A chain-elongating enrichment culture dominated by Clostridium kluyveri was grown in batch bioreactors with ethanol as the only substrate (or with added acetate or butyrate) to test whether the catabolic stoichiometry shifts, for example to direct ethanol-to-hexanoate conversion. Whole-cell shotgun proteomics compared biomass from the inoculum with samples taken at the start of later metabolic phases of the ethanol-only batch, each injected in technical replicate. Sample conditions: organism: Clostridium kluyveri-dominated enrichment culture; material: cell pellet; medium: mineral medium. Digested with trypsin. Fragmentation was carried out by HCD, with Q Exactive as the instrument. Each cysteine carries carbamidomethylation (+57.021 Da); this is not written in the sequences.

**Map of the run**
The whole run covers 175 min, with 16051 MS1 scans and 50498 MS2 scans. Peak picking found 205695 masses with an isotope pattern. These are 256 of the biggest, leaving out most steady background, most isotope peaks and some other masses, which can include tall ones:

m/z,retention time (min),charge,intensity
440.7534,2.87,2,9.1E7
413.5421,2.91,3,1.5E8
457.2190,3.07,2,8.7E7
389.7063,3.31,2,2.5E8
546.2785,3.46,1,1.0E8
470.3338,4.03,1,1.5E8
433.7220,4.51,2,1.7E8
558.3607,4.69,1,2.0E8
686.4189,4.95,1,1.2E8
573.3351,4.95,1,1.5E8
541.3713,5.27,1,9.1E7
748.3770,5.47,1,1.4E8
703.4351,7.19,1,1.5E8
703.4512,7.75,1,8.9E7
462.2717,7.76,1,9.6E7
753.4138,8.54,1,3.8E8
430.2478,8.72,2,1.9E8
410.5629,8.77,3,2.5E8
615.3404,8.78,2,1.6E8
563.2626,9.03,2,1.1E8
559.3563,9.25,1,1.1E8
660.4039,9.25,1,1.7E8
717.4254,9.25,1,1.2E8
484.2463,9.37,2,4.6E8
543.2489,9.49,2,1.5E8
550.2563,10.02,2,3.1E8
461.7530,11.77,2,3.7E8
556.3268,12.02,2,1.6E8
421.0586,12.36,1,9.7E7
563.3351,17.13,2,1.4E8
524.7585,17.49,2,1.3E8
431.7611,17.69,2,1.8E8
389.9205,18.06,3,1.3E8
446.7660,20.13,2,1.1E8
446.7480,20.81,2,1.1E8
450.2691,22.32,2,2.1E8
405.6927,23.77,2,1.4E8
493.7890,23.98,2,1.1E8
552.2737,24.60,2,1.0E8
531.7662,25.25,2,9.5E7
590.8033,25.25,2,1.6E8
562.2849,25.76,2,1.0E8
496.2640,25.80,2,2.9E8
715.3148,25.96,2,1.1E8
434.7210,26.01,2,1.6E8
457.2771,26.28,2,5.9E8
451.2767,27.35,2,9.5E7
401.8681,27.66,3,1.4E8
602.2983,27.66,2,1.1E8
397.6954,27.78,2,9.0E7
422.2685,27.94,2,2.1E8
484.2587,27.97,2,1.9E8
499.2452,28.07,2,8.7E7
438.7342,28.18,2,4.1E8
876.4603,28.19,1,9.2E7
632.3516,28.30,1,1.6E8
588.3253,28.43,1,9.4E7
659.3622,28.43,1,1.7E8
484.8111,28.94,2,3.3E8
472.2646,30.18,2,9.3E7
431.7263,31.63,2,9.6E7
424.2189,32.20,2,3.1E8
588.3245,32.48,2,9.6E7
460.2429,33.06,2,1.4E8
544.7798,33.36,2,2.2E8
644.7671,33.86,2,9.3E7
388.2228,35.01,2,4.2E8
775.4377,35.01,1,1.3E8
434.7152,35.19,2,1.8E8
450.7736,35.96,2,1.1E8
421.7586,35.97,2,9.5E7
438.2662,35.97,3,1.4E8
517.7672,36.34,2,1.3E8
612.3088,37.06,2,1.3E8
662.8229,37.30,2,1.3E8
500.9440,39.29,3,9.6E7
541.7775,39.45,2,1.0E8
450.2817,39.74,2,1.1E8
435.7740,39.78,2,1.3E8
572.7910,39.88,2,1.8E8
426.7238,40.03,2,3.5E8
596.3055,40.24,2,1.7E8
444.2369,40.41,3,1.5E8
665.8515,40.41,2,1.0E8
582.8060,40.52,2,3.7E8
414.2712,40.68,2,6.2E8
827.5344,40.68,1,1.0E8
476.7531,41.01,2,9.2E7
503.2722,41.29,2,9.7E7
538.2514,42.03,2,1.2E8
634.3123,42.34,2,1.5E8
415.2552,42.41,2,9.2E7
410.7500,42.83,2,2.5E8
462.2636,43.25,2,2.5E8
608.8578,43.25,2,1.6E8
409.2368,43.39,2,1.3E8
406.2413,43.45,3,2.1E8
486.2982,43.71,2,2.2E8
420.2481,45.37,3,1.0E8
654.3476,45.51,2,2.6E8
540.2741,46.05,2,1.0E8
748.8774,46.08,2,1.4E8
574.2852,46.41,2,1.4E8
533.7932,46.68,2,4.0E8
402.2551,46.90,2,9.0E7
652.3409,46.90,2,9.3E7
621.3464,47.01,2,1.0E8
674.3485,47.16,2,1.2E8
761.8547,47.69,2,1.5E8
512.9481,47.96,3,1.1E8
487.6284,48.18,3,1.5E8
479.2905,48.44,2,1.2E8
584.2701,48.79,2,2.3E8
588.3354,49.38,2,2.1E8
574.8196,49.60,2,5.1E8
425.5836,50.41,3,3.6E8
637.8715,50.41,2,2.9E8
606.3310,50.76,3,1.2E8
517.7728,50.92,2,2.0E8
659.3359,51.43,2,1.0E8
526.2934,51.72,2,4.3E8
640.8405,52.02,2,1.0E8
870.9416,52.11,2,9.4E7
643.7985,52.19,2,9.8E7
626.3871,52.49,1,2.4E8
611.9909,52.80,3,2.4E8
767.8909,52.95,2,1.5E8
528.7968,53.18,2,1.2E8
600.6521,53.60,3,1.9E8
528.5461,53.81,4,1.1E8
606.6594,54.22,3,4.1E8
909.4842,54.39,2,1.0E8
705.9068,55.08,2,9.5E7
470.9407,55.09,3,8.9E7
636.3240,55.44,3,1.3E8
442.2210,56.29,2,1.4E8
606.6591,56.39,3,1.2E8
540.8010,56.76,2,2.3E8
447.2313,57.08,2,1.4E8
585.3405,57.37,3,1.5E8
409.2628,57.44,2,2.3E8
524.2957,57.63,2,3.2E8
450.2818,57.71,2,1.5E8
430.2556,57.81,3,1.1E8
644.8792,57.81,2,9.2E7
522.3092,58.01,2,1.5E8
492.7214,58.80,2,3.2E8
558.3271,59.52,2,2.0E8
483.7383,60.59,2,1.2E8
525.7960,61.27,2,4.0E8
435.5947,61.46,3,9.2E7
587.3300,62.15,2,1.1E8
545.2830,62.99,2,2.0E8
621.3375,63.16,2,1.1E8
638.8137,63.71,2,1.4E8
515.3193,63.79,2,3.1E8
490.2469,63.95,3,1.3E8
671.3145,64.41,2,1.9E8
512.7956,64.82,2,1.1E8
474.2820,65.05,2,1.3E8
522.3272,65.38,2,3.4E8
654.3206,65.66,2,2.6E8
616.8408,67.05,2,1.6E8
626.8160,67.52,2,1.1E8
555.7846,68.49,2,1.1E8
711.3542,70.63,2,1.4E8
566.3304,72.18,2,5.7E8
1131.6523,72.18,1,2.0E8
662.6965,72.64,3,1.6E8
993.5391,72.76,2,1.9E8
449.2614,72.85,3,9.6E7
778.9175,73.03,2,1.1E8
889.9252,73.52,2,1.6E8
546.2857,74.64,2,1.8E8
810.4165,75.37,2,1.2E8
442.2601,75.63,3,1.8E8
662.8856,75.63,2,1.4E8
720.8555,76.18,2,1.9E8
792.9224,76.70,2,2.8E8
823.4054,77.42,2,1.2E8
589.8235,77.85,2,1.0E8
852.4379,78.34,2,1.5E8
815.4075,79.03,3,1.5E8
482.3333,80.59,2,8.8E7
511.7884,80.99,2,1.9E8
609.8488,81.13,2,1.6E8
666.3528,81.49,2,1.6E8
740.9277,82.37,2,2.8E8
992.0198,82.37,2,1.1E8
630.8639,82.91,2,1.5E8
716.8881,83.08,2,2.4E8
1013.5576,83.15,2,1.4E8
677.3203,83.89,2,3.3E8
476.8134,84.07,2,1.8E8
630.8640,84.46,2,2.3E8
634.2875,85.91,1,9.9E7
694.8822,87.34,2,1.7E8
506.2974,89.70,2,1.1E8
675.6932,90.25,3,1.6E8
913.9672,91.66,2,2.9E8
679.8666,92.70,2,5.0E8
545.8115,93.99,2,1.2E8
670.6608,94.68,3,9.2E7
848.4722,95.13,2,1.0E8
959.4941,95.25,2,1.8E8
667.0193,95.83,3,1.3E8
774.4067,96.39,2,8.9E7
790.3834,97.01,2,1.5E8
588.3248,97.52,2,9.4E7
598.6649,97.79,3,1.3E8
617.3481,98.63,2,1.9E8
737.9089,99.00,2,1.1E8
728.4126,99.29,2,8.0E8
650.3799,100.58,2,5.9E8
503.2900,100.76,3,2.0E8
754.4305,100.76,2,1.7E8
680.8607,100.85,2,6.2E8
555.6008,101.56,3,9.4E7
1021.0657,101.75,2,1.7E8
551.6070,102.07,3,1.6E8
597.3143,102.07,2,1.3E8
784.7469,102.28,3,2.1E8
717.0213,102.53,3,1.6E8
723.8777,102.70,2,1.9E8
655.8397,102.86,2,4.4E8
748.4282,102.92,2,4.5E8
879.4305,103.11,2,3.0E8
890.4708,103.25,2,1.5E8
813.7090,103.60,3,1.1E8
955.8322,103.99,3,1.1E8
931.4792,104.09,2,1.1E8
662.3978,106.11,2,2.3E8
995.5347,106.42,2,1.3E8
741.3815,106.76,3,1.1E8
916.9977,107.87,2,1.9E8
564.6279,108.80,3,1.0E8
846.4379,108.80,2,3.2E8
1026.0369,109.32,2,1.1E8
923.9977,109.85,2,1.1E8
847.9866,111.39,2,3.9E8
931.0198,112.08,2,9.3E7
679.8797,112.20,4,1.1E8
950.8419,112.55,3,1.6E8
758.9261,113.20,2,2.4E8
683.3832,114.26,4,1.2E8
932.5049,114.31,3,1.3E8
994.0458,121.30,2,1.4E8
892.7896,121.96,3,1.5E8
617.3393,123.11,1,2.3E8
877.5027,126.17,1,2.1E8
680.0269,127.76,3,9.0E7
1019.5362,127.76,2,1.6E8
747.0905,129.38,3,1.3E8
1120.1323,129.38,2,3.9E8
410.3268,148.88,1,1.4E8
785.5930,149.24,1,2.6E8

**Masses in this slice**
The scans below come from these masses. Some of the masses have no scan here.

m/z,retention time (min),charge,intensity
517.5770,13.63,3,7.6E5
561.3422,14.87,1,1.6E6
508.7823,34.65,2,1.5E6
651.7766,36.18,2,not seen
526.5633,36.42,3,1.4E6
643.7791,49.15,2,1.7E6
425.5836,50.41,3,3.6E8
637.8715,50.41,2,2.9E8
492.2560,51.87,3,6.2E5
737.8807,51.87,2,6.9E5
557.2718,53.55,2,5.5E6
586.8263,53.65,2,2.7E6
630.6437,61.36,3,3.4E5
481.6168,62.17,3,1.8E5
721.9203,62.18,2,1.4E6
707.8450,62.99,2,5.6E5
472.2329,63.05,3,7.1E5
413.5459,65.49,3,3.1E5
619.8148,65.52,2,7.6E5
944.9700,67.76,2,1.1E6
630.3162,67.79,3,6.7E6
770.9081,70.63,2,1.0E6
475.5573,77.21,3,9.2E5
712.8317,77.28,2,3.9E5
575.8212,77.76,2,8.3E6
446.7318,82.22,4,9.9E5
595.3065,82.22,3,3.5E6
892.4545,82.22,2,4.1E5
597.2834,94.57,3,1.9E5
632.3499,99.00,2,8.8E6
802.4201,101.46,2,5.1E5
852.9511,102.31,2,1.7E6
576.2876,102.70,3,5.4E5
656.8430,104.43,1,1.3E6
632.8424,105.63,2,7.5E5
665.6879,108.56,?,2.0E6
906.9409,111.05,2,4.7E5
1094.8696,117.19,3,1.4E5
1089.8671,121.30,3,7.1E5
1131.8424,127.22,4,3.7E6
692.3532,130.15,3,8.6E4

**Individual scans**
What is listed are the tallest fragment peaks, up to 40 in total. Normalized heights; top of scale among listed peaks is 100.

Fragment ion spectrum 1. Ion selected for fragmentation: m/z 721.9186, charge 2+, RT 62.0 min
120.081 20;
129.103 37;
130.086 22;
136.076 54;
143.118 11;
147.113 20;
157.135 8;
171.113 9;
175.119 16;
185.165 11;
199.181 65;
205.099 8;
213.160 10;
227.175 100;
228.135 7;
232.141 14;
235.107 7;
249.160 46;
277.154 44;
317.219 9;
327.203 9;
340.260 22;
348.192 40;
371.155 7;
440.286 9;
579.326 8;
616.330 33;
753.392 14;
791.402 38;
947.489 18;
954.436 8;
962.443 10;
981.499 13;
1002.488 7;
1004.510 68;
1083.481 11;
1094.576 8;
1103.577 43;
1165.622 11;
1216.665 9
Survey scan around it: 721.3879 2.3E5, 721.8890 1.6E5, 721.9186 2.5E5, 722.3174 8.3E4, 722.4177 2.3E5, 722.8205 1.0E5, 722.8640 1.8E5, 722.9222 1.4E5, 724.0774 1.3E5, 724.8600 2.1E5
Putative IDs:
* ILIVGGVAGGASTATR [90%]
Peak identities: 227.175 b2+ | 1004.510 y12+ | 199.181 a2+ | 1103.577 y13+ | 791.402 y9+ | 340.260 b3+ | 947.489 y11+ | 175.119 y1+ | 185.165 internal IV-CO | 143.118 internal VA-CO | 213.160 internal IV | 327.203 internal IVGG | 1216.665 y14+ | 171.113 internal VA | 228.135 internal GVA

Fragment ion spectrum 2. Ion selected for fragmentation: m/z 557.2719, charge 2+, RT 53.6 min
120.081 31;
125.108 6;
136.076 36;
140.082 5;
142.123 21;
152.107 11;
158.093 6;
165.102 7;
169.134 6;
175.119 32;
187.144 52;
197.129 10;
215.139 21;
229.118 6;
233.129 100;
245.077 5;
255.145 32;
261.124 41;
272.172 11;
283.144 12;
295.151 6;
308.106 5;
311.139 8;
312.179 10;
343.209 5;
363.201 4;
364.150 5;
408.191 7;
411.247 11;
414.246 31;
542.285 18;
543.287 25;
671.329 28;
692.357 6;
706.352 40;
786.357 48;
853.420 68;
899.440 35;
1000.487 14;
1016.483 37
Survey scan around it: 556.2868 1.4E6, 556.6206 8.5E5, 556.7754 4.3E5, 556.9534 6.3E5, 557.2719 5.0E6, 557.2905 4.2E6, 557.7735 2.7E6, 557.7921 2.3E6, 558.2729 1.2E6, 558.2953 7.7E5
Putative IDs:
* PYFYEAAPR [99%]
Peak identities: 233.129 a2+ | 853.420 y7+ | 261.124 b2+ | 706.352 y6+ | 1016.483 y8+ | 136.076 imm(Y) | 255.145 y2-NH3+ | 175.119 y1+ | 120.081 imm(F) | 414.246 y4+ | 543.287 y5+ | 283.144 internal YF-CO | 272.172 y2+ | 311.139 internal YF | 408.191 b3+ | 158.093 y1-NH3+ | 343.209 y3+ | 364.150 internal YEA

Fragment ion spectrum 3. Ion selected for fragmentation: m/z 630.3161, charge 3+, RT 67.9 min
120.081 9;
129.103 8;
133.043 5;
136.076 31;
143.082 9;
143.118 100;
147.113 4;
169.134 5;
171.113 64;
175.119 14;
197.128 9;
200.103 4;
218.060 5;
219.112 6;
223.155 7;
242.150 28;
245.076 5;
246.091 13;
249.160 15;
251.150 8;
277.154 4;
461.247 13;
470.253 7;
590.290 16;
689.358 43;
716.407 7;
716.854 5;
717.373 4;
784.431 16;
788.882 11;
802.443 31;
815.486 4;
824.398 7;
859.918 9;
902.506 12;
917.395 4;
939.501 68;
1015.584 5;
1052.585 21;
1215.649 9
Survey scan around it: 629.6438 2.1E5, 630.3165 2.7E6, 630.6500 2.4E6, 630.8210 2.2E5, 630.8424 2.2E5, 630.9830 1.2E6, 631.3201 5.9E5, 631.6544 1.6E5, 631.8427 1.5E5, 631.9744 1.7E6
Putative IDs:
* AVAAGSGCYIHIVENTAR [99%]
Peak identities: 143.118 a2+ | 939.501 y8+ | 171.113 b2+ | 689.358 y6+ | 802.443 y7+ | 136.076 imm(Y) | 242.150 b3+ | 1052.585 y9+ | 590.290 y5+ | 784.431 y7-H2O+ | 249.160 internal YI-CO | 175.119 y1+ | 461.247 y4+ | 788.882 y14++ | 1215.649 y10+ | 859.918 y16++ | 143.082 internal AA | 251.150 internal IH | 470.253 y8++ | 824.398 y15++ | 223.155 internal IH-CO | 716.854 y12++ | 218.060 internal GC | 133.043 imm(C(cam)) | 277.154 internal YI | 200.103 internal AAG

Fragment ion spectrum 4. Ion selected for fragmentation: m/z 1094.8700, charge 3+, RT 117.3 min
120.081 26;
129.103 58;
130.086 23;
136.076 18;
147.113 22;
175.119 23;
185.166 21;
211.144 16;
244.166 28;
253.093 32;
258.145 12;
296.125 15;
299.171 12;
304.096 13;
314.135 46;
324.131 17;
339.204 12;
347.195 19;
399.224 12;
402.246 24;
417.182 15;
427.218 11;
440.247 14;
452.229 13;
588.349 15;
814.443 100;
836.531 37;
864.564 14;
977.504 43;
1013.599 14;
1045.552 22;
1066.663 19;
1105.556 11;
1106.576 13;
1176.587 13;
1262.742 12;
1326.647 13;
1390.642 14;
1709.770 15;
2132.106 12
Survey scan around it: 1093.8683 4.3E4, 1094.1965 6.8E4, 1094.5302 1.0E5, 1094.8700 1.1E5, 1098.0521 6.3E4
Putative IDs:
* KGPVLIDIPTDIMEEDM(ox)DFQYPESVNIR as its M+2 isotope [60%]
* KGPVLIDIPTDIM(ox)EEDMDFQYPESVNIR as its M+2 isotope [30%]
Peak identities, assuming the first: 814.443 y7+ | 314.135 internal PTD | 977.504 y8+ | 836.531 b8+ | 120.081 imm(F) | 402.246 y3+ | 175.119 y1+ | 136.076 imm(Y) | 588.349 y5+ | 296.125 internal PTD-H2O | 1390.642 b24++ | 1262.742 b12+ | 427.218 internal DIPT | 1105.556 y9+

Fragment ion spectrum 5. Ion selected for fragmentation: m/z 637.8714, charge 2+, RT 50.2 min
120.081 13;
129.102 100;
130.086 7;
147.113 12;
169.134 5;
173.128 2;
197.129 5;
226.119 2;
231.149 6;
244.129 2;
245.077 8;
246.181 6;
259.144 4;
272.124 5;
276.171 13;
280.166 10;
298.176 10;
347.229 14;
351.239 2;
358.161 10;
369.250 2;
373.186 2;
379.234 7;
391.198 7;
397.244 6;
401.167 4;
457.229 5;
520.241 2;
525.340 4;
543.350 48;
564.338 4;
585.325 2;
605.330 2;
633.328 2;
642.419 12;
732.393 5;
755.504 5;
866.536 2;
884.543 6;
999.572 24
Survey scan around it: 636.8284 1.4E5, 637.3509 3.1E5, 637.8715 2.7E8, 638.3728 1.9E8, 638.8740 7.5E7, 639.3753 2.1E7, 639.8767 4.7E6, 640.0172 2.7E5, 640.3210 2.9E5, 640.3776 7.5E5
Putative IDs:
* FKDEIVPVTVK [99%]
Peak identities: 129.102 y1-H2O+ | 543.350 y5+ | 999.572 y9+ | 347.229 y3+ | 120.081 imm(F) | 276.171 b2+ | 642.419 y6+ | 147.113 y1+ | 298.176 internal PVT | 358.161 internal DEI | 280.166 internal PVT-H2O | 245.077 internal DE | 130.086 y1-NH3+ | 391.198 b3+ | 884.543 y8+ | 246.181 y2+ | 397.244 internal VPVT | 197.129 internal VP | 755.504 y7+ | 732.393 b6+ | 169.134 internal VP-CO | 457.229 internal DEIV | 564.338 y10++ | 259.144 b2-NH3+ | 525.340 y5-H2O+ | 369.250 y7-H2O++ | 244.129 internal KD | 633.328 b5+ | 520.241 b4+ | 373.186 b3-H2O+ | 605.330 a5+ | 866.536 y8-H2O+

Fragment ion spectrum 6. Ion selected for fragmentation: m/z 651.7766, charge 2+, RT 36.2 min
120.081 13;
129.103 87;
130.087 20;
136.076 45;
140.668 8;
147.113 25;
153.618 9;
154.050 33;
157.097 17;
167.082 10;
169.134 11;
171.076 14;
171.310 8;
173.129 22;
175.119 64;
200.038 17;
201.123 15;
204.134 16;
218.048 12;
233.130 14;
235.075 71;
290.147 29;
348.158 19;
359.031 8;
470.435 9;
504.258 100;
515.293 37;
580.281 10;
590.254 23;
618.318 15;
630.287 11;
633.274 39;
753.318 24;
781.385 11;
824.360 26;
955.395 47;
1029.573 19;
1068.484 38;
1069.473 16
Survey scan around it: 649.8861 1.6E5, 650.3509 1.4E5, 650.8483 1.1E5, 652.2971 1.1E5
Putative IDs:
* SM(ox)IMAYGQDDR [99%]
Peak identities: 235.075 b2+ | 175.119 y1+ | 955.395 y8+ | 136.076 imm(Y) | 1068.484 y9+ | 290.147 y2+ | 824.360 y7+ | 753.318 y6+ | 590.254 y5+ | 348.158 b3+ | 171.076 b2-CH4SO+

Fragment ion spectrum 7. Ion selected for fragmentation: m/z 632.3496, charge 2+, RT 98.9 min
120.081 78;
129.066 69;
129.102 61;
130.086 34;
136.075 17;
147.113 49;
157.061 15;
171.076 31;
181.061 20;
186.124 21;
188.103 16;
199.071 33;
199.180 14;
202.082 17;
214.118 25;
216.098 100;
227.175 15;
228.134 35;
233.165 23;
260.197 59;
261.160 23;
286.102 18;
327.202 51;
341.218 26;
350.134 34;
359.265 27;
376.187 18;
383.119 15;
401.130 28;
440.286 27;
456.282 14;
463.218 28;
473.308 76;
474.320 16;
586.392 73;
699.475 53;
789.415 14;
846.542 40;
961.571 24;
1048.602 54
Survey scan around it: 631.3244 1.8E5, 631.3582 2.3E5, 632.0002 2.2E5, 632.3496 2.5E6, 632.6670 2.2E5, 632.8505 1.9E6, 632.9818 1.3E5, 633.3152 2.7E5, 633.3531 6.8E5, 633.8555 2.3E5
Putative IDs:
* TNSDFLINVLK [99%]
Peak identities: 216.098 b2+ | 120.081 imm(F) | 473.308 y4+ | 586.392 y5+ | 129.102 y1-H2O+ | 260.197 y2+ | 1048.602 y9+ | 699.475 y6+ | 327.202 internal INV | 147.113 y1+ | 846.542 y7+ | 228.134 internal IN | 350.134 internal SDF | 130.086 y1-NH3+ | 199.071 b2-NH3+ | 463.218 internal SDFL | 401.130 b4-NH3+ | 359.265 y3+ | 440.286 internal LINV | 341.218 internal LIN | 214.118 internal NV | 961.571 y8+ | 261.160 internal FL | 233.165 internal FL-CO | 186.124 internal NV-CO | 376.187 internal DFL | 286.102 b3-NH3+ | 202.082 internal NS | 188.103 a2+ | 227.175 internal LI | 199.180 internal LI-CO | 456.282 y4-NH3+

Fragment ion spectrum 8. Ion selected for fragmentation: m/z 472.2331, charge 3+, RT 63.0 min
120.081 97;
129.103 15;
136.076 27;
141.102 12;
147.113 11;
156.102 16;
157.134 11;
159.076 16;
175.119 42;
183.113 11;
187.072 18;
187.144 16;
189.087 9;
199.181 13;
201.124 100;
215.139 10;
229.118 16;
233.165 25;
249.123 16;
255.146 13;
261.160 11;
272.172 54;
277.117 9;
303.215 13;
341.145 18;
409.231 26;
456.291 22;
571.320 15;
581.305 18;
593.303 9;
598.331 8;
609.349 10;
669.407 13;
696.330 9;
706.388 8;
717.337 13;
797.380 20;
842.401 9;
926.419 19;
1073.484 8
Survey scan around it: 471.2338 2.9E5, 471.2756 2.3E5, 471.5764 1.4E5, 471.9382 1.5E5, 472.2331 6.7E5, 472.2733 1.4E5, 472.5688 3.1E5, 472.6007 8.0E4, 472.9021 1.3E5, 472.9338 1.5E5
Putative IDs:
* DIIFETDYDRK [99%]
Peak identities: 201.124 a2+ | 120.081 imm(F) | 136.076 imm(Y) | 233.165 internal IF-CO | 797.380 y6+ | 926.419 y7+ | 581.305 y4+ | 229.118 b2+ | 249.123 internal FE-CO | 129.103 y1-H2O+ | 303.215 y2+ | 147.113 y1+ | 261.160 internal IF | 696.330 y5+ | 277.117 internal FE | 1073.484 y8+

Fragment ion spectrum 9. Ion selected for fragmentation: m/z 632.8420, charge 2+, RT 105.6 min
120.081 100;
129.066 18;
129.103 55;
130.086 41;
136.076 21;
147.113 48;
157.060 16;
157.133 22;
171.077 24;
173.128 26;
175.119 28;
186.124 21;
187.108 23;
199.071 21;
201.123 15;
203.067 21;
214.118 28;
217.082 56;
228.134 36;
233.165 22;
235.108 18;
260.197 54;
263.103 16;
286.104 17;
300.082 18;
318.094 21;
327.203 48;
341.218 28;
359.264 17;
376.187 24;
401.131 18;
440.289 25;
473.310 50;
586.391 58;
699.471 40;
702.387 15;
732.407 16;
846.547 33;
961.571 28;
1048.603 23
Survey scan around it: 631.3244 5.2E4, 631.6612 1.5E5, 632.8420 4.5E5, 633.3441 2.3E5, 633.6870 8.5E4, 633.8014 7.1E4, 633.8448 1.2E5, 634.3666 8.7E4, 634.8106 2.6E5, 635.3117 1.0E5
Compared with scan 7, this peptide measures about 0.98 Da heavier. Recurring here: that scan's y2+, y3+, y4+, y5+, y6+, y7+, y8+ and y9+. Moved by the same mass: that scan's b2+ to 217.082.
Putative IDs:
* TN(deam)SDFLINVLK [98%]
Peak identities: 120.081 imm(F) | 586.391 y5+ | 217.082 b2+ | 129.103 y1-H2O+ | 260.197 y2+ | 473.310 y4+ | 147.113 y1+ | 327.203 internal INV | 130.086 y1-NH3+ | 699.471 y6+ | 228.134 internal IN | 846.547 y7+ | 961.571 y8+ | 214.118 internal NV | 341.218 internal LIN | 440.289 internal LINV | 376.187 internal DFL | 1048.603 y9+ | 186.124 internal NV-CO | 203.067 internal N(deam)S | 318.094 internal N(deam)SD | 199.071 b2-H2O+ | 235.108 internal DF-CO | 300.082 internal N(deam)SD-H2O | 401.131 b4-H2O+ | 359.264 y3+ | 286.104 b3-H2O+ | 263.103 internal DF

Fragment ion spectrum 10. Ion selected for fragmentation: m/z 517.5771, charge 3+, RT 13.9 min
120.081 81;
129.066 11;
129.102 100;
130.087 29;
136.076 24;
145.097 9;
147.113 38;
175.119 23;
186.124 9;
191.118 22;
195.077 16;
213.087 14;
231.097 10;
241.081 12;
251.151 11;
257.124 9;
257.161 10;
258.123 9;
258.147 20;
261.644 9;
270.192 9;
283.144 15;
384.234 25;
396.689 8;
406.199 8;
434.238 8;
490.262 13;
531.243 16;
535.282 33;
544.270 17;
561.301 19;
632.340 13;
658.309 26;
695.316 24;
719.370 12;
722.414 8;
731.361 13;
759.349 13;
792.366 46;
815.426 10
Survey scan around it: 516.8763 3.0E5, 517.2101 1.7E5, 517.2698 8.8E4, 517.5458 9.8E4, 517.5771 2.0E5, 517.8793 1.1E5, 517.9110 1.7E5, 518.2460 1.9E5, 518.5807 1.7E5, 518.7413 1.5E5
Putative IDs:
* RLNCNTPCTTTGR [99%]
Peak identities: 792.366 y7+ | 535.282 y5+ | 658.309 b5+ | 384.234 b3+ | 695.316 y6+ | 175.119 y1+ | 544.270 b4+ | 731.361 a6+ | 759.349 b6+ | 270.192 b2+ | 434.238 y4+ | 396.689 y7++

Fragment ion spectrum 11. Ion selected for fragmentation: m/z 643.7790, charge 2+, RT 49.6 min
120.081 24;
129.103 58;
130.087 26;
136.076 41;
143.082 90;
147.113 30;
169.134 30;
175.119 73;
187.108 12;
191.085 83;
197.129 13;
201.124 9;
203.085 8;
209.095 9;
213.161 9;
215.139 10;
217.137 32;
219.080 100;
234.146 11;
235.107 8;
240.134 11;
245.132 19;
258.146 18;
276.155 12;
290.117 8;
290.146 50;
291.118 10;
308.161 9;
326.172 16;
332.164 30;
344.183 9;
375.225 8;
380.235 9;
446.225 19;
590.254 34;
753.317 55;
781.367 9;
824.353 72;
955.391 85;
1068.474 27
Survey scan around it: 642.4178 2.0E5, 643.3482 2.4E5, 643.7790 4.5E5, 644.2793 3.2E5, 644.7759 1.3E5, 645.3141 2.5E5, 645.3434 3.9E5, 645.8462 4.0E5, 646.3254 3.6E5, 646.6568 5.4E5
Relative to scan 6, the neutral mass is about 16.00 Da lighter. Recurring here: that scan's y1+, y2+, y5+, y6+, y7+, y8+ and y9+. Shifted by that mass: that scan's b2+ to 219.080, b3+ to 332.164.
Putative IDs:
* SMIMAYGQDDR [99%]
Peak identities: 219.080 b2+ | 955.391 y8+ | 191.085 a2+ | 175.119 y1+ | 824.353 y7+ | 753.317 y6+ | 290.146 y2+ | 136.076 imm(Y) | 590.254 y5+ | 217.137 internal MI-CO | 332.164 b3+ | 1068.474 y9+ | 245.132 internal MI | 235.107 internal AY | 203.085 internal MA

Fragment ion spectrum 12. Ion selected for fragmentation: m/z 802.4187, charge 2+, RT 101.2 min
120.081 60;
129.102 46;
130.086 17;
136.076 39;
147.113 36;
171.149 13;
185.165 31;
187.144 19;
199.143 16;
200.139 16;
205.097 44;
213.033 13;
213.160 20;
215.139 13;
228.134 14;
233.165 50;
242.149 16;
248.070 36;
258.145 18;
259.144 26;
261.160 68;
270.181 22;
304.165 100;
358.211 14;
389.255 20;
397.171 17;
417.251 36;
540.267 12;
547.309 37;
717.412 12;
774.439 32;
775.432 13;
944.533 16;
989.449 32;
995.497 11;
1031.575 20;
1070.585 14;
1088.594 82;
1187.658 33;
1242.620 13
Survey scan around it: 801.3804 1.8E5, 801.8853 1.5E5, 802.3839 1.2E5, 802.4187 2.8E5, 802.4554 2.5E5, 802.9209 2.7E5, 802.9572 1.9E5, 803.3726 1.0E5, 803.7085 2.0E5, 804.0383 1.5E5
Putative IDs:
* LFLAGIGSAAYTYEK [90%]
Peak identities: 261.160 b2+ | 120.081 imm(F) | 233.165 a2+ | 129.102 y1-H2O+ | 136.076 imm(Y) | 147.113 y1+ | 989.449 y9+ | 258.145 y2-H2O+ | 130.086 y1-NH3+ | 242.149 internal LAG | 228.134 internal GIG | 540.267 y4+
Looks chimeric with: FGVLVGSGIGGIGTIEK, 2+, precursor 802.46. Ions: 205.097 b2+ | 304.165 b3+ | 417.251 b4+ | 547.309 y5+ | 717.412 y7+ | 774.439 y8+ | 1031.575 y11+ | 1088.594 y12+ | 1187.658 y13+

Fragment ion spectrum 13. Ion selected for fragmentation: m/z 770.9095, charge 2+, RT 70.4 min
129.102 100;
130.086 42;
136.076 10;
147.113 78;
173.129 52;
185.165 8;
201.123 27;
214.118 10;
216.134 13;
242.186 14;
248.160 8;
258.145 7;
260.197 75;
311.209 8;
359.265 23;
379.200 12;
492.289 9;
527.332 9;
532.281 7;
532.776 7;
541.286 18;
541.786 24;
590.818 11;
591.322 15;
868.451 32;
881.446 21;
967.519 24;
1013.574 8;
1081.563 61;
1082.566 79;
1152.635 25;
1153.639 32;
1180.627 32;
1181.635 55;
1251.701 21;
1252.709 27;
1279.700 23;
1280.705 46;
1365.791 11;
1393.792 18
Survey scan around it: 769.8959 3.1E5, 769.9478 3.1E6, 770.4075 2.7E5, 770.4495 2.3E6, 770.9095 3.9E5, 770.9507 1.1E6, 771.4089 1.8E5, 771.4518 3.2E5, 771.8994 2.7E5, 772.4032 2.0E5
Putative IDs:
* SKLDNYDVIIMTK as its M+1 isotope [90%]
Peak identities: 129.102 y1-H2O+ | 147.113 y1+ | 130.086 y1-NH3+ | 216.134 b2+ | 379.200 y3+ | 136.076 imm(Y) | 492.289 y4+ | 311.209 b3-H2O+ | 248.160 y2+

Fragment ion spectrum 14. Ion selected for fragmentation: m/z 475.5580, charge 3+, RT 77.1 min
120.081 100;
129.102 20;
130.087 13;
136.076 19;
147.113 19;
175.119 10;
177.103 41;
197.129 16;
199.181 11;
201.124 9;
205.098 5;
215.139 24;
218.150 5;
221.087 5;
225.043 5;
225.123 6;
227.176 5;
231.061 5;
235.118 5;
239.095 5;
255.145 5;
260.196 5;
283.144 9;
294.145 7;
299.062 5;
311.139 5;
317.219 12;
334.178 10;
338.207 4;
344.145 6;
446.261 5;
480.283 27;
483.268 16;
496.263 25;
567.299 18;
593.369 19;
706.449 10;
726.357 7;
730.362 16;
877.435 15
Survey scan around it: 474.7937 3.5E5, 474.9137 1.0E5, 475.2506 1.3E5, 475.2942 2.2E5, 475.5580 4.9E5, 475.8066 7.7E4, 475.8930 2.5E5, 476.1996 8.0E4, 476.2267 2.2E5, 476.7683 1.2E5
Putative IDs:
* GFDDIFYAPHSR [99%]
Peak identities: 120.081 imm(F) | 177.103 a2+ | 496.263 y4+ | 136.076 imm(Y) | 567.299 y5+ | 730.362 y6+ | 877.435 y7+ | 175.119 y1+ | 283.144 internal FY-CO | 344.145 internal DDI | 311.139 internal FY | 235.118 internal PH | 205.098 b2+ | 231.061 internal DD

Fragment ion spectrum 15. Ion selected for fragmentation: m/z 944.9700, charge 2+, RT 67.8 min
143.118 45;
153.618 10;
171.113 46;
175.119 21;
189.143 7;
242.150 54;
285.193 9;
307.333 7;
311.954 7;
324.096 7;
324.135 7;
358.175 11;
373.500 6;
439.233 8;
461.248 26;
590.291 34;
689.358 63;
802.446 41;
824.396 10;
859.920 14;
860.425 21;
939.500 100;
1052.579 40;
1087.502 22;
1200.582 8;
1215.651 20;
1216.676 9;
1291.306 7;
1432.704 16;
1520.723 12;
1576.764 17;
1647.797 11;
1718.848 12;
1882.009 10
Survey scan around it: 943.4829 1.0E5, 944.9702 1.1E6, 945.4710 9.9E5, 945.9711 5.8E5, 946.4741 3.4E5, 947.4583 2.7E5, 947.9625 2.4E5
The same neutral mass as scan 3, in a different charge state and at about the same time. Recurring here: scan 3's y5+, y6+, y7+, y8+, y9+, y10+, y15++ and y16++.
Putative IDs:
* AVAAGSGCYIHIVENTAR [99%]
Peak identities: 939.500 y8+ | 689.358 y6+ | 242.150 b3+ | 171.113 b2+ | 143.118 a2+ | 802.446 y7+ | 1052.579 y9+ | 590.291 y5+ | 461.248 y4+ | 1087.502 b11+ | 175.119 y1+ | 860.425 y16++ isotope | 1215.651 y10+ | 1576.764 y14+ | 1432.704 y12+ | 859.920 y16++ | 1718.848 y16+ | 1647.797 y15+ | 824.396 y15++ | 439.233 b6-H2O+ | 1200.582 b12+

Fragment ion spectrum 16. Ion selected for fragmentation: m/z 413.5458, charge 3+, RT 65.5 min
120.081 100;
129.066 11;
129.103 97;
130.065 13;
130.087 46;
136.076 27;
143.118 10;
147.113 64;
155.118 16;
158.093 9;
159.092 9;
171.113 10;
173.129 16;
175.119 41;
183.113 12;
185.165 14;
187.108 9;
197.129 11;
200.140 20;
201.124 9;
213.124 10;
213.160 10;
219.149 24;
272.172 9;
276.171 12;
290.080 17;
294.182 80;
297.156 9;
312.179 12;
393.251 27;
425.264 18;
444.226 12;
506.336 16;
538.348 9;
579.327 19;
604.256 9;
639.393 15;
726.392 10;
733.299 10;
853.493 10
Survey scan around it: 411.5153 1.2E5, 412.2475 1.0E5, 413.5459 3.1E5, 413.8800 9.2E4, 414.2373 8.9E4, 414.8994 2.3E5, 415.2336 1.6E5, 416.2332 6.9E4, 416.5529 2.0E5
Putative IDs:
* KWECELVFK [99%]
Peak identities: 120.081 imm(F) | 129.103 y1-H2O+ | 294.182 y2+ | 147.113 y1+ | 130.087 y1-NH3+ | 393.251 y3+ | 290.080 internal EC | 506.336 y4+ | 185.165 internal LV-CO | 276.171 y2-H2O+ | 444.226 b3+ | 197.129 y3++ | 733.299 b5+ | 213.160 internal LV | 158.093 b2++ | 159.092 imm(W) | 604.256 b4+

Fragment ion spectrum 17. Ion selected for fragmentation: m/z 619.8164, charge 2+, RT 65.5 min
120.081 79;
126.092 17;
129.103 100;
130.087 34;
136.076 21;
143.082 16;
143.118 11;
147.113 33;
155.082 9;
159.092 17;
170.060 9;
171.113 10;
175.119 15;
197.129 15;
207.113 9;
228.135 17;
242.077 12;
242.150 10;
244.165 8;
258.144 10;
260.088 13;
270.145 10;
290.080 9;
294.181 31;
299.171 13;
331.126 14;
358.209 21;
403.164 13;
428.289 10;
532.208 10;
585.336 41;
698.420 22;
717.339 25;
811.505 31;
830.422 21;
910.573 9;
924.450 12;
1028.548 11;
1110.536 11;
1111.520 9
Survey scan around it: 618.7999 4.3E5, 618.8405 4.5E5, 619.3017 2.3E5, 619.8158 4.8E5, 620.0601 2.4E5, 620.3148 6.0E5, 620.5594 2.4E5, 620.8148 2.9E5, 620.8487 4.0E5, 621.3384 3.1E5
Putative IDs:
* KWECELVFK [99%]
Peak identities: 129.103 y1-H2O+ | 120.081 imm(F) | 130.087 y1-NH3+ | 147.113 y1+ | 294.181 y2+ | 159.092 imm(W) | 403.164 internal CEL | 924.450 y7+ | 1110.536 y8+ | 532.208 internal ECEL

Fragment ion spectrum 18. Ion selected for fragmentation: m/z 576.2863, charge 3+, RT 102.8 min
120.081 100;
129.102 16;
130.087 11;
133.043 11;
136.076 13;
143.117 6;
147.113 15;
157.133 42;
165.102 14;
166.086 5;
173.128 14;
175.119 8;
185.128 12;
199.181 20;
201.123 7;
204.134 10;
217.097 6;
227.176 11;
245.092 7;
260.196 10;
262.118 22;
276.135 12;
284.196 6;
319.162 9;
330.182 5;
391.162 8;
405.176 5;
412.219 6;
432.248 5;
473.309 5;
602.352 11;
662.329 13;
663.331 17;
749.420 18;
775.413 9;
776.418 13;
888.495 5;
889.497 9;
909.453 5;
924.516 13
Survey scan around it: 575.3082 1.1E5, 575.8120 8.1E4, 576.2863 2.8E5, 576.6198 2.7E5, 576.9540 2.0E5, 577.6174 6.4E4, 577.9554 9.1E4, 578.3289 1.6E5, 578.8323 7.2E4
Putative IDs:
* AIFQEAGTCFENVIK [99%]
Peak identities: 120.081 imm(F) | 157.133 a2+ | 749.420 y6+ | 129.102 y1-H2O+ | 147.113 y1+ | 276.135 internal FQ | 185.128 b2+ | 602.352 y5+ | 133.043 imm(C(cam)) | 130.087 y1-NH3+ | 260.196 y2+ | 391.162 internal FEN | 473.309 y4+ | 909.453 y7+ | 405.176 internal FQE

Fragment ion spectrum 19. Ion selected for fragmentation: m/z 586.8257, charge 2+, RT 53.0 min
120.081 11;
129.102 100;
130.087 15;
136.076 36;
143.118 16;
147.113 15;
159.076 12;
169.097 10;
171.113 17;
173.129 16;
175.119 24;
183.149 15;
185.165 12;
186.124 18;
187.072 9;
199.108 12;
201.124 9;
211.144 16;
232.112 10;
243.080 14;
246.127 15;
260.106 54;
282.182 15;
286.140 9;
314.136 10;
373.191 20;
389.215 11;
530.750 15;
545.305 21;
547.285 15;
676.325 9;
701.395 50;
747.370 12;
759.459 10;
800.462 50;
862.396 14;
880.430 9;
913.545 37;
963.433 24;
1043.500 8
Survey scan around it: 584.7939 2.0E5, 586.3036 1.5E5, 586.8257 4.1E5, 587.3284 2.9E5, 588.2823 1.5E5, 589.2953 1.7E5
Putative IDs:
* VCIVGVSPSVR [99%]
Peak identities: 260.106 b2+ | 800.462 y8+ | 701.395 y7+ | 913.545 y9+ | 175.119 y1+ | 545.305 y5+ | 373.191 b3+ | 232.112 a2+

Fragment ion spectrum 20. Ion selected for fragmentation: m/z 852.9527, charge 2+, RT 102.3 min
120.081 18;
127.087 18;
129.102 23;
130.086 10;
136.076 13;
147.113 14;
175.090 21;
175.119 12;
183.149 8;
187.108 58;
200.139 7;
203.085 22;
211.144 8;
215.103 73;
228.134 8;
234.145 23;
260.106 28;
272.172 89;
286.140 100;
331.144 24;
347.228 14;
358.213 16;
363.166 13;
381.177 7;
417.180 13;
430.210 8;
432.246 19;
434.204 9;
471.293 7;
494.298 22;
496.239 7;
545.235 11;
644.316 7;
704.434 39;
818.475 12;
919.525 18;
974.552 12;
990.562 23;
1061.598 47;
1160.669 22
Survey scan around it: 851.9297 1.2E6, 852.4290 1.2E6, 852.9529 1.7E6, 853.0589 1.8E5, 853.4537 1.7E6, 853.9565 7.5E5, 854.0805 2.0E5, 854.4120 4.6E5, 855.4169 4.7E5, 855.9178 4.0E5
Putative IDs:
* DVAMQVAATNPLFLSK [99%]
Peak identities: 286.140 b3+ | 215.103 b2+ | 187.108 a2+ | 1061.598 y10+ | 704.434 y6+ | 260.106 internal MQ | 331.144 internal AMQ | 990.562 y9+ | 129.102 y1-H2O+ | 234.145 y2+ | 203.085 internal AM | 494.298 y4+ | 1160.669 y11+ | 175.090 internal AM-CO | 919.525 y8+ | 120.081 imm(F) | 358.213 internal PLF | 347.228 y3+ | 147.113 y1+ | 417.180 b4+ | 818.475 y7+ | 545.235 b5+ | 130.086 y1-NH3+ | 183.149 internal PL-CO | 211.144 internal PL | 430.210 internal VAMQ | 228.134 internal QV | 200.139 internal QV-CO | 471.293 internal PLFL

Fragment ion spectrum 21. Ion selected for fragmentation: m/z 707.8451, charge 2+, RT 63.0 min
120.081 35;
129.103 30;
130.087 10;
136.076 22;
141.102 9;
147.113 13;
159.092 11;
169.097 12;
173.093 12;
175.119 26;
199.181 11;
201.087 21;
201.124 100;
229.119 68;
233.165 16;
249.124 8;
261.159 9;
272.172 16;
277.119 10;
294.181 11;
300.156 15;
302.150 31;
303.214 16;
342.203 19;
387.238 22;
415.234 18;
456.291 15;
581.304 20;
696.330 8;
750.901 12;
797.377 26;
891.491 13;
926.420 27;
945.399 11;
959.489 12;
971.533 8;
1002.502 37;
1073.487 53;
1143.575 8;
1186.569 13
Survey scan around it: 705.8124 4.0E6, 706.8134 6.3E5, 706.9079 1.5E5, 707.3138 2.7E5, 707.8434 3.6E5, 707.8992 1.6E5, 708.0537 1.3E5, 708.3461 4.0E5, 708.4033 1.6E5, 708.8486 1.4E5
The same neutral mass as scan 8, in a different charge state and at about the same time. Shared peaks include scan 8's b2+, y1+, y2+, y4+, y5+, y6+, y7+ and y8+.
Putative IDs:
* DIIFETDYDRK [99%]
Peak identities: 201.124 a2+ | 229.119 b2+ | 1073.487 y8+ | 120.081 imm(F) | 129.103 y1-H2O+ | 926.420 y7+ | 797.377 y6+ | 136.076 imm(Y) | 581.304 y4+ | 342.203 b3+ | 233.165 internal IF-CO | 303.214 y2+ | 147.113 y1+ | 1186.569 y9+ | 130.087 y1-NH3+ | 277.119 internal FE | 261.159 internal IF | 249.124 internal FE-CO | 696.330 y5+

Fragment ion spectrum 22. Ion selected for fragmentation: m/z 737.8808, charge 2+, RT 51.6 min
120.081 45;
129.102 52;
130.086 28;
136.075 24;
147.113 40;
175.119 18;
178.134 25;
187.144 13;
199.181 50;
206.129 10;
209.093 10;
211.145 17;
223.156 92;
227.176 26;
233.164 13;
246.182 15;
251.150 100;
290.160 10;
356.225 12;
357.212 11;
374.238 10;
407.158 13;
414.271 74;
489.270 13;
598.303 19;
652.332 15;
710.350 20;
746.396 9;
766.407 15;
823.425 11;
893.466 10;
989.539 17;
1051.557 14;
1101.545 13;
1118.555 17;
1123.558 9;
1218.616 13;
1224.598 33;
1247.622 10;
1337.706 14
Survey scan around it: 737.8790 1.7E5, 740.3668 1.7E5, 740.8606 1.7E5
Putative IDs:
* HLTTEQIYDQVK [99%]
Peak identities: 251.150 b2+ | 223.156 a2+ | 129.102 y1-H2O+ | 147.113 y1+ | 1224.598 y10+ | 130.086 y1-NH3+ | 136.075 imm(Y) | 710.350 b6+ | 652.332 y5+ | 246.182 y2+ | 1337.706 y11+ | 489.270 y4+ | 407.158 internal YDQ | 357.212 y3-NH3+ | 823.425 b7+ | 893.466 y7+ | 374.238 y3+ | 1123.558 y9+

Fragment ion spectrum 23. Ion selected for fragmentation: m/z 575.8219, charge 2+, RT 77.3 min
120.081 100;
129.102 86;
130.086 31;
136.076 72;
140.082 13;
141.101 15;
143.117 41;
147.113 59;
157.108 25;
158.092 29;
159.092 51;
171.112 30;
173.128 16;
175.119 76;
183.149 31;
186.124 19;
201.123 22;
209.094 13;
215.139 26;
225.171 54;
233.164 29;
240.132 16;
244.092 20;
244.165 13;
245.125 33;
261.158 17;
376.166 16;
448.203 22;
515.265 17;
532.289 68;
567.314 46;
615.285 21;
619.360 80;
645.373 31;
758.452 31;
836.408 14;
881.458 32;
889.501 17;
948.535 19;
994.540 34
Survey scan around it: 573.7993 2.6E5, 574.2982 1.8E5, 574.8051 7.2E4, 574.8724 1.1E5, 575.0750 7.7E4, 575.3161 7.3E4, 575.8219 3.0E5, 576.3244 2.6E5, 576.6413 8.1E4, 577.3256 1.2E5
Putative IDs:
* RIFDIIMSR [99%]
Peak identities: 120.081 imm(F) | 619.360 y5+ | 175.119 y1+ | 532.289 b4+ | 567.314 precursor-NH3++ | 994.540 y8+ | 245.125 y2-NH3+ | 881.458 y7+ | 758.452 b6+ | 645.373 b5+ | 233.164 internal IF-CO | 158.092 y1-NH3+ | 157.108 y1-H2O+ | 889.501 b7+ | 261.158 internal IF | 515.265 b4-NH3+ | 376.166 y3-NH3+

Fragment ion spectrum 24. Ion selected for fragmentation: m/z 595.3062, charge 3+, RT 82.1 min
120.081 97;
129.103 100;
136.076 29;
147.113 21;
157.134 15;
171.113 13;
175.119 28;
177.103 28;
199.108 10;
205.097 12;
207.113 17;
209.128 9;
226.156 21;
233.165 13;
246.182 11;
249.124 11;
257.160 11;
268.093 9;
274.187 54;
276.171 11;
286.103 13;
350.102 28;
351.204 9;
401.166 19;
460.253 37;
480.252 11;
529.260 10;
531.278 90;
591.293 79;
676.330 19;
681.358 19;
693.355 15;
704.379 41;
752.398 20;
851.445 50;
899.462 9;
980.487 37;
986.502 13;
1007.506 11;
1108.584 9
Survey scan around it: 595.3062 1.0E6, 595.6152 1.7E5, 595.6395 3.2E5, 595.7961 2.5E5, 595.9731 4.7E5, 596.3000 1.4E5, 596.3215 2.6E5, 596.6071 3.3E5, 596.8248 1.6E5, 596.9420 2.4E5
Putative IDs:
* KPTSDFKEFLMGEVR [99%]
Peak identities: 120.081 imm(F) | 591.293 y5+ | 274.187 y2+ | 851.445 y7+ | 704.379 y6+ | 980.487 y8+ | 460.253 y4+ | 175.119 y1+ | 226.156 b2+ | 401.166 internal PTSD | 676.330 b6+ | 276.171 internal FK | 257.160 y2-NH3+ | 199.108 b4-NH3++ | 529.260 b5+ | 209.128 b2-NH3+ | 1108.584 y9+

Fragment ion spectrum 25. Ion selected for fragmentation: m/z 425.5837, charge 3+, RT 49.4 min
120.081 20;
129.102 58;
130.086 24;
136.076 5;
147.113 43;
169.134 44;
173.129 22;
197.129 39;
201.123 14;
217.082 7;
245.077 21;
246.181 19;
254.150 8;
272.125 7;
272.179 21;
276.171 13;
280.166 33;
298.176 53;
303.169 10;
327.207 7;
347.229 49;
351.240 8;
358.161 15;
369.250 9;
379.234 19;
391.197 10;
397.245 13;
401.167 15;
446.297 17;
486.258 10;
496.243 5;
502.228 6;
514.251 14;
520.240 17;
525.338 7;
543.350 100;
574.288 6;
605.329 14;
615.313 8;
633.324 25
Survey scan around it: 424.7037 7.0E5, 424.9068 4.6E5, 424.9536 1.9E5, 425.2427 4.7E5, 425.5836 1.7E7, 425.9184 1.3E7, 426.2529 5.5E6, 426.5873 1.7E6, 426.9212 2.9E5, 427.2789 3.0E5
Same neutral mass as scan 5, at another charge. Shared peaks include that scan's b2+, b3+, b4+, b5+, y1+, y2+, y3+ and y5+.
Putative IDs:
* FKDEIVPVTVK [99%]
Peak identities: 543.350 y5+ | 129.102 y1-H2O+ | 298.176 internal PVT | 347.229 y3+ | 169.134 internal VP-CO | 147.113 y1+ | 197.129 internal VP | 280.166 internal PVT-H2O | 633.324 b5+ | 130.086 y1-NH3+ | 173.129 internal VT-CO | 245.077 internal DE | 272.179 y5++ | 120.081 imm(F) | 246.181 y2+ | 446.297 y4+ | 520.240 b4+ | 358.161 internal DEI | 605.329 a5+ | 201.123 internal VT | 397.245 internal VPVT | 276.171 b2+ | 391.197 b3+ | 486.258 internal KDEI | 369.250 y7-H2O++ | 615.313 b5-H2O+ | 525.338 y5-H2O+ | 217.082 internal DE-CO | 502.228 b4-H2O+

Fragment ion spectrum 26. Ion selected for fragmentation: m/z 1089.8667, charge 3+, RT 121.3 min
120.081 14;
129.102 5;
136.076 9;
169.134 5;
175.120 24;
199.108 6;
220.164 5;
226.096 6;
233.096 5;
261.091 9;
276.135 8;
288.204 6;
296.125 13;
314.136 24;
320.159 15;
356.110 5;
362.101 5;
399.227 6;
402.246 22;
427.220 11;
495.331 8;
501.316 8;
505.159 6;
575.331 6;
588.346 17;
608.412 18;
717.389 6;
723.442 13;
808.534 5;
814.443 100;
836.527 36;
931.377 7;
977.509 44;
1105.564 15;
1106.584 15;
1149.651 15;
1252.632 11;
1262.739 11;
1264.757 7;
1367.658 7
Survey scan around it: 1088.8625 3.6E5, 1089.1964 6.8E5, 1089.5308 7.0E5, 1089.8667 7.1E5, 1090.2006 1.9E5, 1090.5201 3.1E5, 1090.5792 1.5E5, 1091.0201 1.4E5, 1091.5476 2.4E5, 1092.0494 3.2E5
Putative IDs:
* KGPVLIDIPTDIMEEDMDFQYPESVNIR as its M+3 isotope [99%]
Peak identities: 814.443 y7+ | 977.509 y8+ | 836.527 b8+ | 175.120 y1+ | 314.136 internal PTD | 402.246 y3+ | 608.412 b6+ | 588.346 y5+ | 1105.564 y9+ | 1149.651 b11+ | 120.081 imm(F) | 723.442 b7+ | 296.125 internal PTD-H2O | 1262.739 b12+ | 1252.632 y10+ | 427.220 internal DIPT | 261.091 internal ME | 136.076 imm(Y) | 501.316 y4+ | 495.331 b5+ | 276.135 internal FQ | 1367.658 y11+ | 288.204 y2+ | 717.389 y6+ | 505.159 internal MEED | 575.331 b11++ | 199.108 internal PT | 808.534 a8+ | 362.101 internal DMD | 233.096 internal ME-CO

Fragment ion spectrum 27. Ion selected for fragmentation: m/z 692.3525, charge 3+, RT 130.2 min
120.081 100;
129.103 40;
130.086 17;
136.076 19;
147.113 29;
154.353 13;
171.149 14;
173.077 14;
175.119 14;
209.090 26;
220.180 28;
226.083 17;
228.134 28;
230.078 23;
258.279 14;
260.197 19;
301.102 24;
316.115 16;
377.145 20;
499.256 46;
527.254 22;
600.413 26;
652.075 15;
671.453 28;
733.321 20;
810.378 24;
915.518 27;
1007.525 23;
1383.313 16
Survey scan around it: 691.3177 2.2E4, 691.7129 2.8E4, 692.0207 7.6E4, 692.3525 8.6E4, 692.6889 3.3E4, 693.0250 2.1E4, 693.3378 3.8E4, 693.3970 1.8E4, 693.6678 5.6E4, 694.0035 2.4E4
Putative IDs:
* NDFENIAQNLDEALQVLK as its M+1 isotope [85%]
* anything else [15%]
Peak identities: 120.081 imm(F) | 129.103 y1-H2O+ | 147.113 y1+ | 228.134 internal NI | 671.453 y6+ | 915.518 y8+ | 600.413 y5+ | 230.078 b2+ | 377.145 b3+ | 733.321 b6+ | 260.197 y2+ | 130.086 y1-NH3+ | 316.115 internal DEA

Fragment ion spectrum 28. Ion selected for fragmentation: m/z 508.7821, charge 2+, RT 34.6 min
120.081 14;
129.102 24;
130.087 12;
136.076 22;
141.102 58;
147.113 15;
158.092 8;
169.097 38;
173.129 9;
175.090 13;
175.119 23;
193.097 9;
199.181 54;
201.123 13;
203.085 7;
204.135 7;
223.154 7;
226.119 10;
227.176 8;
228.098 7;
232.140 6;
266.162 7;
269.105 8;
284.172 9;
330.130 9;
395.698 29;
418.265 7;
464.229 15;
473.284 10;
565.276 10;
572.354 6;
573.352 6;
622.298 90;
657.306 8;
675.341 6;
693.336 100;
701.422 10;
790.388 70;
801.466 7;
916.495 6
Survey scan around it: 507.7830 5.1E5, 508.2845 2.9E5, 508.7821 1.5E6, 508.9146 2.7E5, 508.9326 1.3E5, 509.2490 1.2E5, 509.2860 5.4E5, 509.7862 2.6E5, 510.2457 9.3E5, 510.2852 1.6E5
Putative IDs:
* LIPAGTGMTR [99%]
Peak identities: 693.336 y7+ | 622.298 y6+ | 790.388 y8+ | 141.102 internal PA-CO | 199.181 a2+ | 169.097 internal PA | 395.698 y8++ | 175.119 y1+ | 464.229 y4+ | 226.119 internal PAG | 565.276 y5+ | 158.092 y1-NH3+ | 227.176 b2+

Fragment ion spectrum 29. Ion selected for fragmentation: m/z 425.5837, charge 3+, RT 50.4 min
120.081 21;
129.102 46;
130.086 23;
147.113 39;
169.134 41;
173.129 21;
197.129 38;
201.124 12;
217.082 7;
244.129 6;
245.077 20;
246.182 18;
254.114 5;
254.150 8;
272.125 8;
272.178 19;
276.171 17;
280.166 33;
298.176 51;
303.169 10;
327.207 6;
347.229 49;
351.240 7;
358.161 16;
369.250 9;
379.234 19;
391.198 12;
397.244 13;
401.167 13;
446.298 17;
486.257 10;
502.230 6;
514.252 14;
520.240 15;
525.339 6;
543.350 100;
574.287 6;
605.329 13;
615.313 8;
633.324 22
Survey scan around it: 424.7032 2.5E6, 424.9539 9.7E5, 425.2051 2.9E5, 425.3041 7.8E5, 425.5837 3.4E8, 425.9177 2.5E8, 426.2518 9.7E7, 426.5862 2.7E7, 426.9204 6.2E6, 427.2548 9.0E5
The same precursor as scan 25. The peaks in common include scan 25's b4+, b5+, y1+, y2+, y3+, y4+, y5+ and y5++.
Putative IDs:
* FKDEIVPVTVK [99%]
Peak identities: 543.350 y5+ | 298.176 internal PVT | 347.229 y3+ | 129.102 y1-H2O+ | 169.134 internal VP-CO | 147.113 y1+ | 197.129 internal VP | 280.166 internal PVT-H2O | 130.086 y1-NH3+ | 633.324 b5+ | 173.129 internal VT-CO | 120.081 imm(F) | 245.077 internal DE | 272.178 y5++ | 246.182 y2+ | 446.298 y4+ | 276.171 b2+ | 358.161 internal DEI | 520.240 b4+ | 605.329 a5+ | 397.244 internal VPVT | 201.124 internal VT | 391.198 b3+ | 486.257 internal KDEI | 369.250 y7-H2O++ | 615.313 b5-H2O+ | 217.082 internal DE-CO | 244.129 internal KD | 502.230 b4-H2O+ | 525.339 y5-H2O+

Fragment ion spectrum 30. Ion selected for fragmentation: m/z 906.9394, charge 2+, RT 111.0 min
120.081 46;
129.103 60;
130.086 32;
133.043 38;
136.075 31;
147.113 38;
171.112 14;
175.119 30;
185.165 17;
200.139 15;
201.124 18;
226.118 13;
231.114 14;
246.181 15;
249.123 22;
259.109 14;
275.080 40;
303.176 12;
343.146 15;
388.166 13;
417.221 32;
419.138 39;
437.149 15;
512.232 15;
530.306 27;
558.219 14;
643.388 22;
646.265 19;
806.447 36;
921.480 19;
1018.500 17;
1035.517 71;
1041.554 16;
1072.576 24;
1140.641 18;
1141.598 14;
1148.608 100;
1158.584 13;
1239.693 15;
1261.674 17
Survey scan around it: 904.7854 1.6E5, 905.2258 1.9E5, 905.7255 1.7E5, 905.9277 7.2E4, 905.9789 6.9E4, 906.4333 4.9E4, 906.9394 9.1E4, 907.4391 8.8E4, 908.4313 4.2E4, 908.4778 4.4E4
Putative IDs:
* EFCNILNDYLLNQR as its M+1 isotope [99%]
Peak identities: 1148.608 y9+ | 1035.517 y8+ | 120.081 imm(F) | 275.080 internal CN | 419.138 b3-H2O+ | 133.043 imm(C(cam)) | 806.447 y6+ | 417.221 y3+ | 136.075 imm(Y) | 175.119 y1+ | 530.306 y4+ | 249.123 a2+ | 643.388 y5+ | 646.265 b5-H2O+ | 921.480 y7+ | 1018.500 y8-NH3+ | 437.149 b3+ | 259.109 b2-H2O+ | 388.166 internal CNI | 303.176 y2+

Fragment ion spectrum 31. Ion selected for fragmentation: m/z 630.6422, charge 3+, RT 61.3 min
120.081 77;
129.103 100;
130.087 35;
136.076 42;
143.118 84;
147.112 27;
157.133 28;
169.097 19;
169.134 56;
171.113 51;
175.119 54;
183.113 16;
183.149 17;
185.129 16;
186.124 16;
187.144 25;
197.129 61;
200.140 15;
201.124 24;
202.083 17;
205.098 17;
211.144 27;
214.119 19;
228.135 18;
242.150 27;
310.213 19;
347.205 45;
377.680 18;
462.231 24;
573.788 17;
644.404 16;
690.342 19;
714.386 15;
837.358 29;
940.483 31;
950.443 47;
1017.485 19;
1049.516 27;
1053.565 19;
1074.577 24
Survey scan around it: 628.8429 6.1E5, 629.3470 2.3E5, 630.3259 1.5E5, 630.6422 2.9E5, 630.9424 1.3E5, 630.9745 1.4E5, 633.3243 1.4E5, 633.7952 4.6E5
Compared with scan 3, this peptide measures about 0.98 Da heavier. Shared peaks include scan 3's b2+, b3+ and y1+. Moved by the same mass: scan 3's y4+ to 462.231, y6+ to 690.342, y8+ to 940.483, y9+ to 1053.565.
Putative IDs:
* AVAAGSGCYIHIVEN(deam)TAR [90%]
Peak identities: 143.118 a2+ | 175.119 y1+ | 171.113 b2+ | 950.443 b10+ | 347.205 y3+ | 136.076 imm(Y) | 940.483 y8+ | 837.358 b9+ | 242.150 b3+ | 462.231 y4+ | 690.342 y6+ | 1053.565 y9+ | 202.083 internal GSG

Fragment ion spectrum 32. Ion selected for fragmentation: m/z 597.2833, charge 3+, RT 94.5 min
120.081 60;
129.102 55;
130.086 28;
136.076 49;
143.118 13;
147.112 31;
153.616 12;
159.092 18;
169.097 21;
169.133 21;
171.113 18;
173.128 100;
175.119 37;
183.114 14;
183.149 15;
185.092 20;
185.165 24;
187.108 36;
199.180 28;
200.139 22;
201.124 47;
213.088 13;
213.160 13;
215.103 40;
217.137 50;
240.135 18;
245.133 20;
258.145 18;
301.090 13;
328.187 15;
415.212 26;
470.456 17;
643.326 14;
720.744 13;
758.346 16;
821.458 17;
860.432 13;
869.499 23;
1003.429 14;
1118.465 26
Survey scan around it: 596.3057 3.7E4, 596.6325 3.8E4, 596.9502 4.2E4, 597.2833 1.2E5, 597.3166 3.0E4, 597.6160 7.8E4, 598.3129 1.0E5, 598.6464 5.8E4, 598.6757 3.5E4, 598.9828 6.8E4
Putative IDs:
* VDVIMLDNMDVEHMK as its M+1 isotope [98%]
Peak identities: 129.102 y1-H2O+ | 215.103 b2+ | 187.108 a2+ | 147.112 y1+ | 130.086 y1-NH3+ | 1118.465 y9+ | 415.212 y3+ | 758.346 y6+ | 328.187 internal DVI | 1003.429 y8+ | 643.326 y5+

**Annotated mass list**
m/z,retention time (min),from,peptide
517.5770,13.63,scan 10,RLNCNTPCTTTGR
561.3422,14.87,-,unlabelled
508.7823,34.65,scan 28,LIPAGTGMTR
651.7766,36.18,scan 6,SM(ox)IMAYGQDDR
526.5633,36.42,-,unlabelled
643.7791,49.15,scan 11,SMIMAYGQDDR
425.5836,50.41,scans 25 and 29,FKDEIVPVTVK
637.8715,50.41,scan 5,FKDEIVPVTVK
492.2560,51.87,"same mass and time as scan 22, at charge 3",HLTTEQIYDQVK
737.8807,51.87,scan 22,HLTTEQIYDQVK
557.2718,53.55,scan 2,PYFYEAAPR
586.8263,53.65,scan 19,VCIVGVSPSVR
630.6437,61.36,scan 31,AVAAGSGCYIHIVEN(deam)TAR
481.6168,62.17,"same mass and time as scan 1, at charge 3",ILIVGGVAGGASTATR
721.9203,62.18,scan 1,ILIVGGVAGGASTATR
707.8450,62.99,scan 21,DIIFETDYDRK
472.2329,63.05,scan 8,DIIFETDYDRK
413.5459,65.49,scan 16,KWECELVFK
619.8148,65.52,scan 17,KWECELVFK
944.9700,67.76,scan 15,AVAAGSGCYIHIVENTAR
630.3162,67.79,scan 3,AVAAGSGCYIHIVENTAR
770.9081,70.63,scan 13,SKLDNYDVIIMTK as its M+1 isotope
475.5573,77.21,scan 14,GFDDIFYAPHSR
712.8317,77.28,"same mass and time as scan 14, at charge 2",GFDDIFYAPHSR
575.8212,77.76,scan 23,RIFDIIMSR
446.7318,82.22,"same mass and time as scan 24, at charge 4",KPTSDFKEFLMGEVR
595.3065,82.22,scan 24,KPTSDFKEFLMGEVR
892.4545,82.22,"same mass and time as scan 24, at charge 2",KPTSDFKEFLMGEVR
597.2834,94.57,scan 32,VDVIMLDNMDVEHMK as its M+1 isotope
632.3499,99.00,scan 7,TNSDFLINVLK
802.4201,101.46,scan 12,LFLAGIGSAAYTYEK
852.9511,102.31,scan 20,DVAMQVAATNPLFLSK
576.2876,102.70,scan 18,AIFQEAGTCFENVIK
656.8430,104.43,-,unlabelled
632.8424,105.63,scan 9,TN(deam)SDFLINVLK
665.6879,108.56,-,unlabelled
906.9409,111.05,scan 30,EFCNILNDYLLNQR as its M+1 isotope
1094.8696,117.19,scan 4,KGPVLIDIPTDIMEEDM(ox)DFQYPESVNIR as its M+2 isotope (site uncertain)
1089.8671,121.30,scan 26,KGPVLIDIPTDIMEEDMDFQYPESVNIR as its M+3 isotope
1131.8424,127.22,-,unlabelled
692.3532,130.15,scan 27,NDFENIAQNLDEALQVLK as its M+1 isotope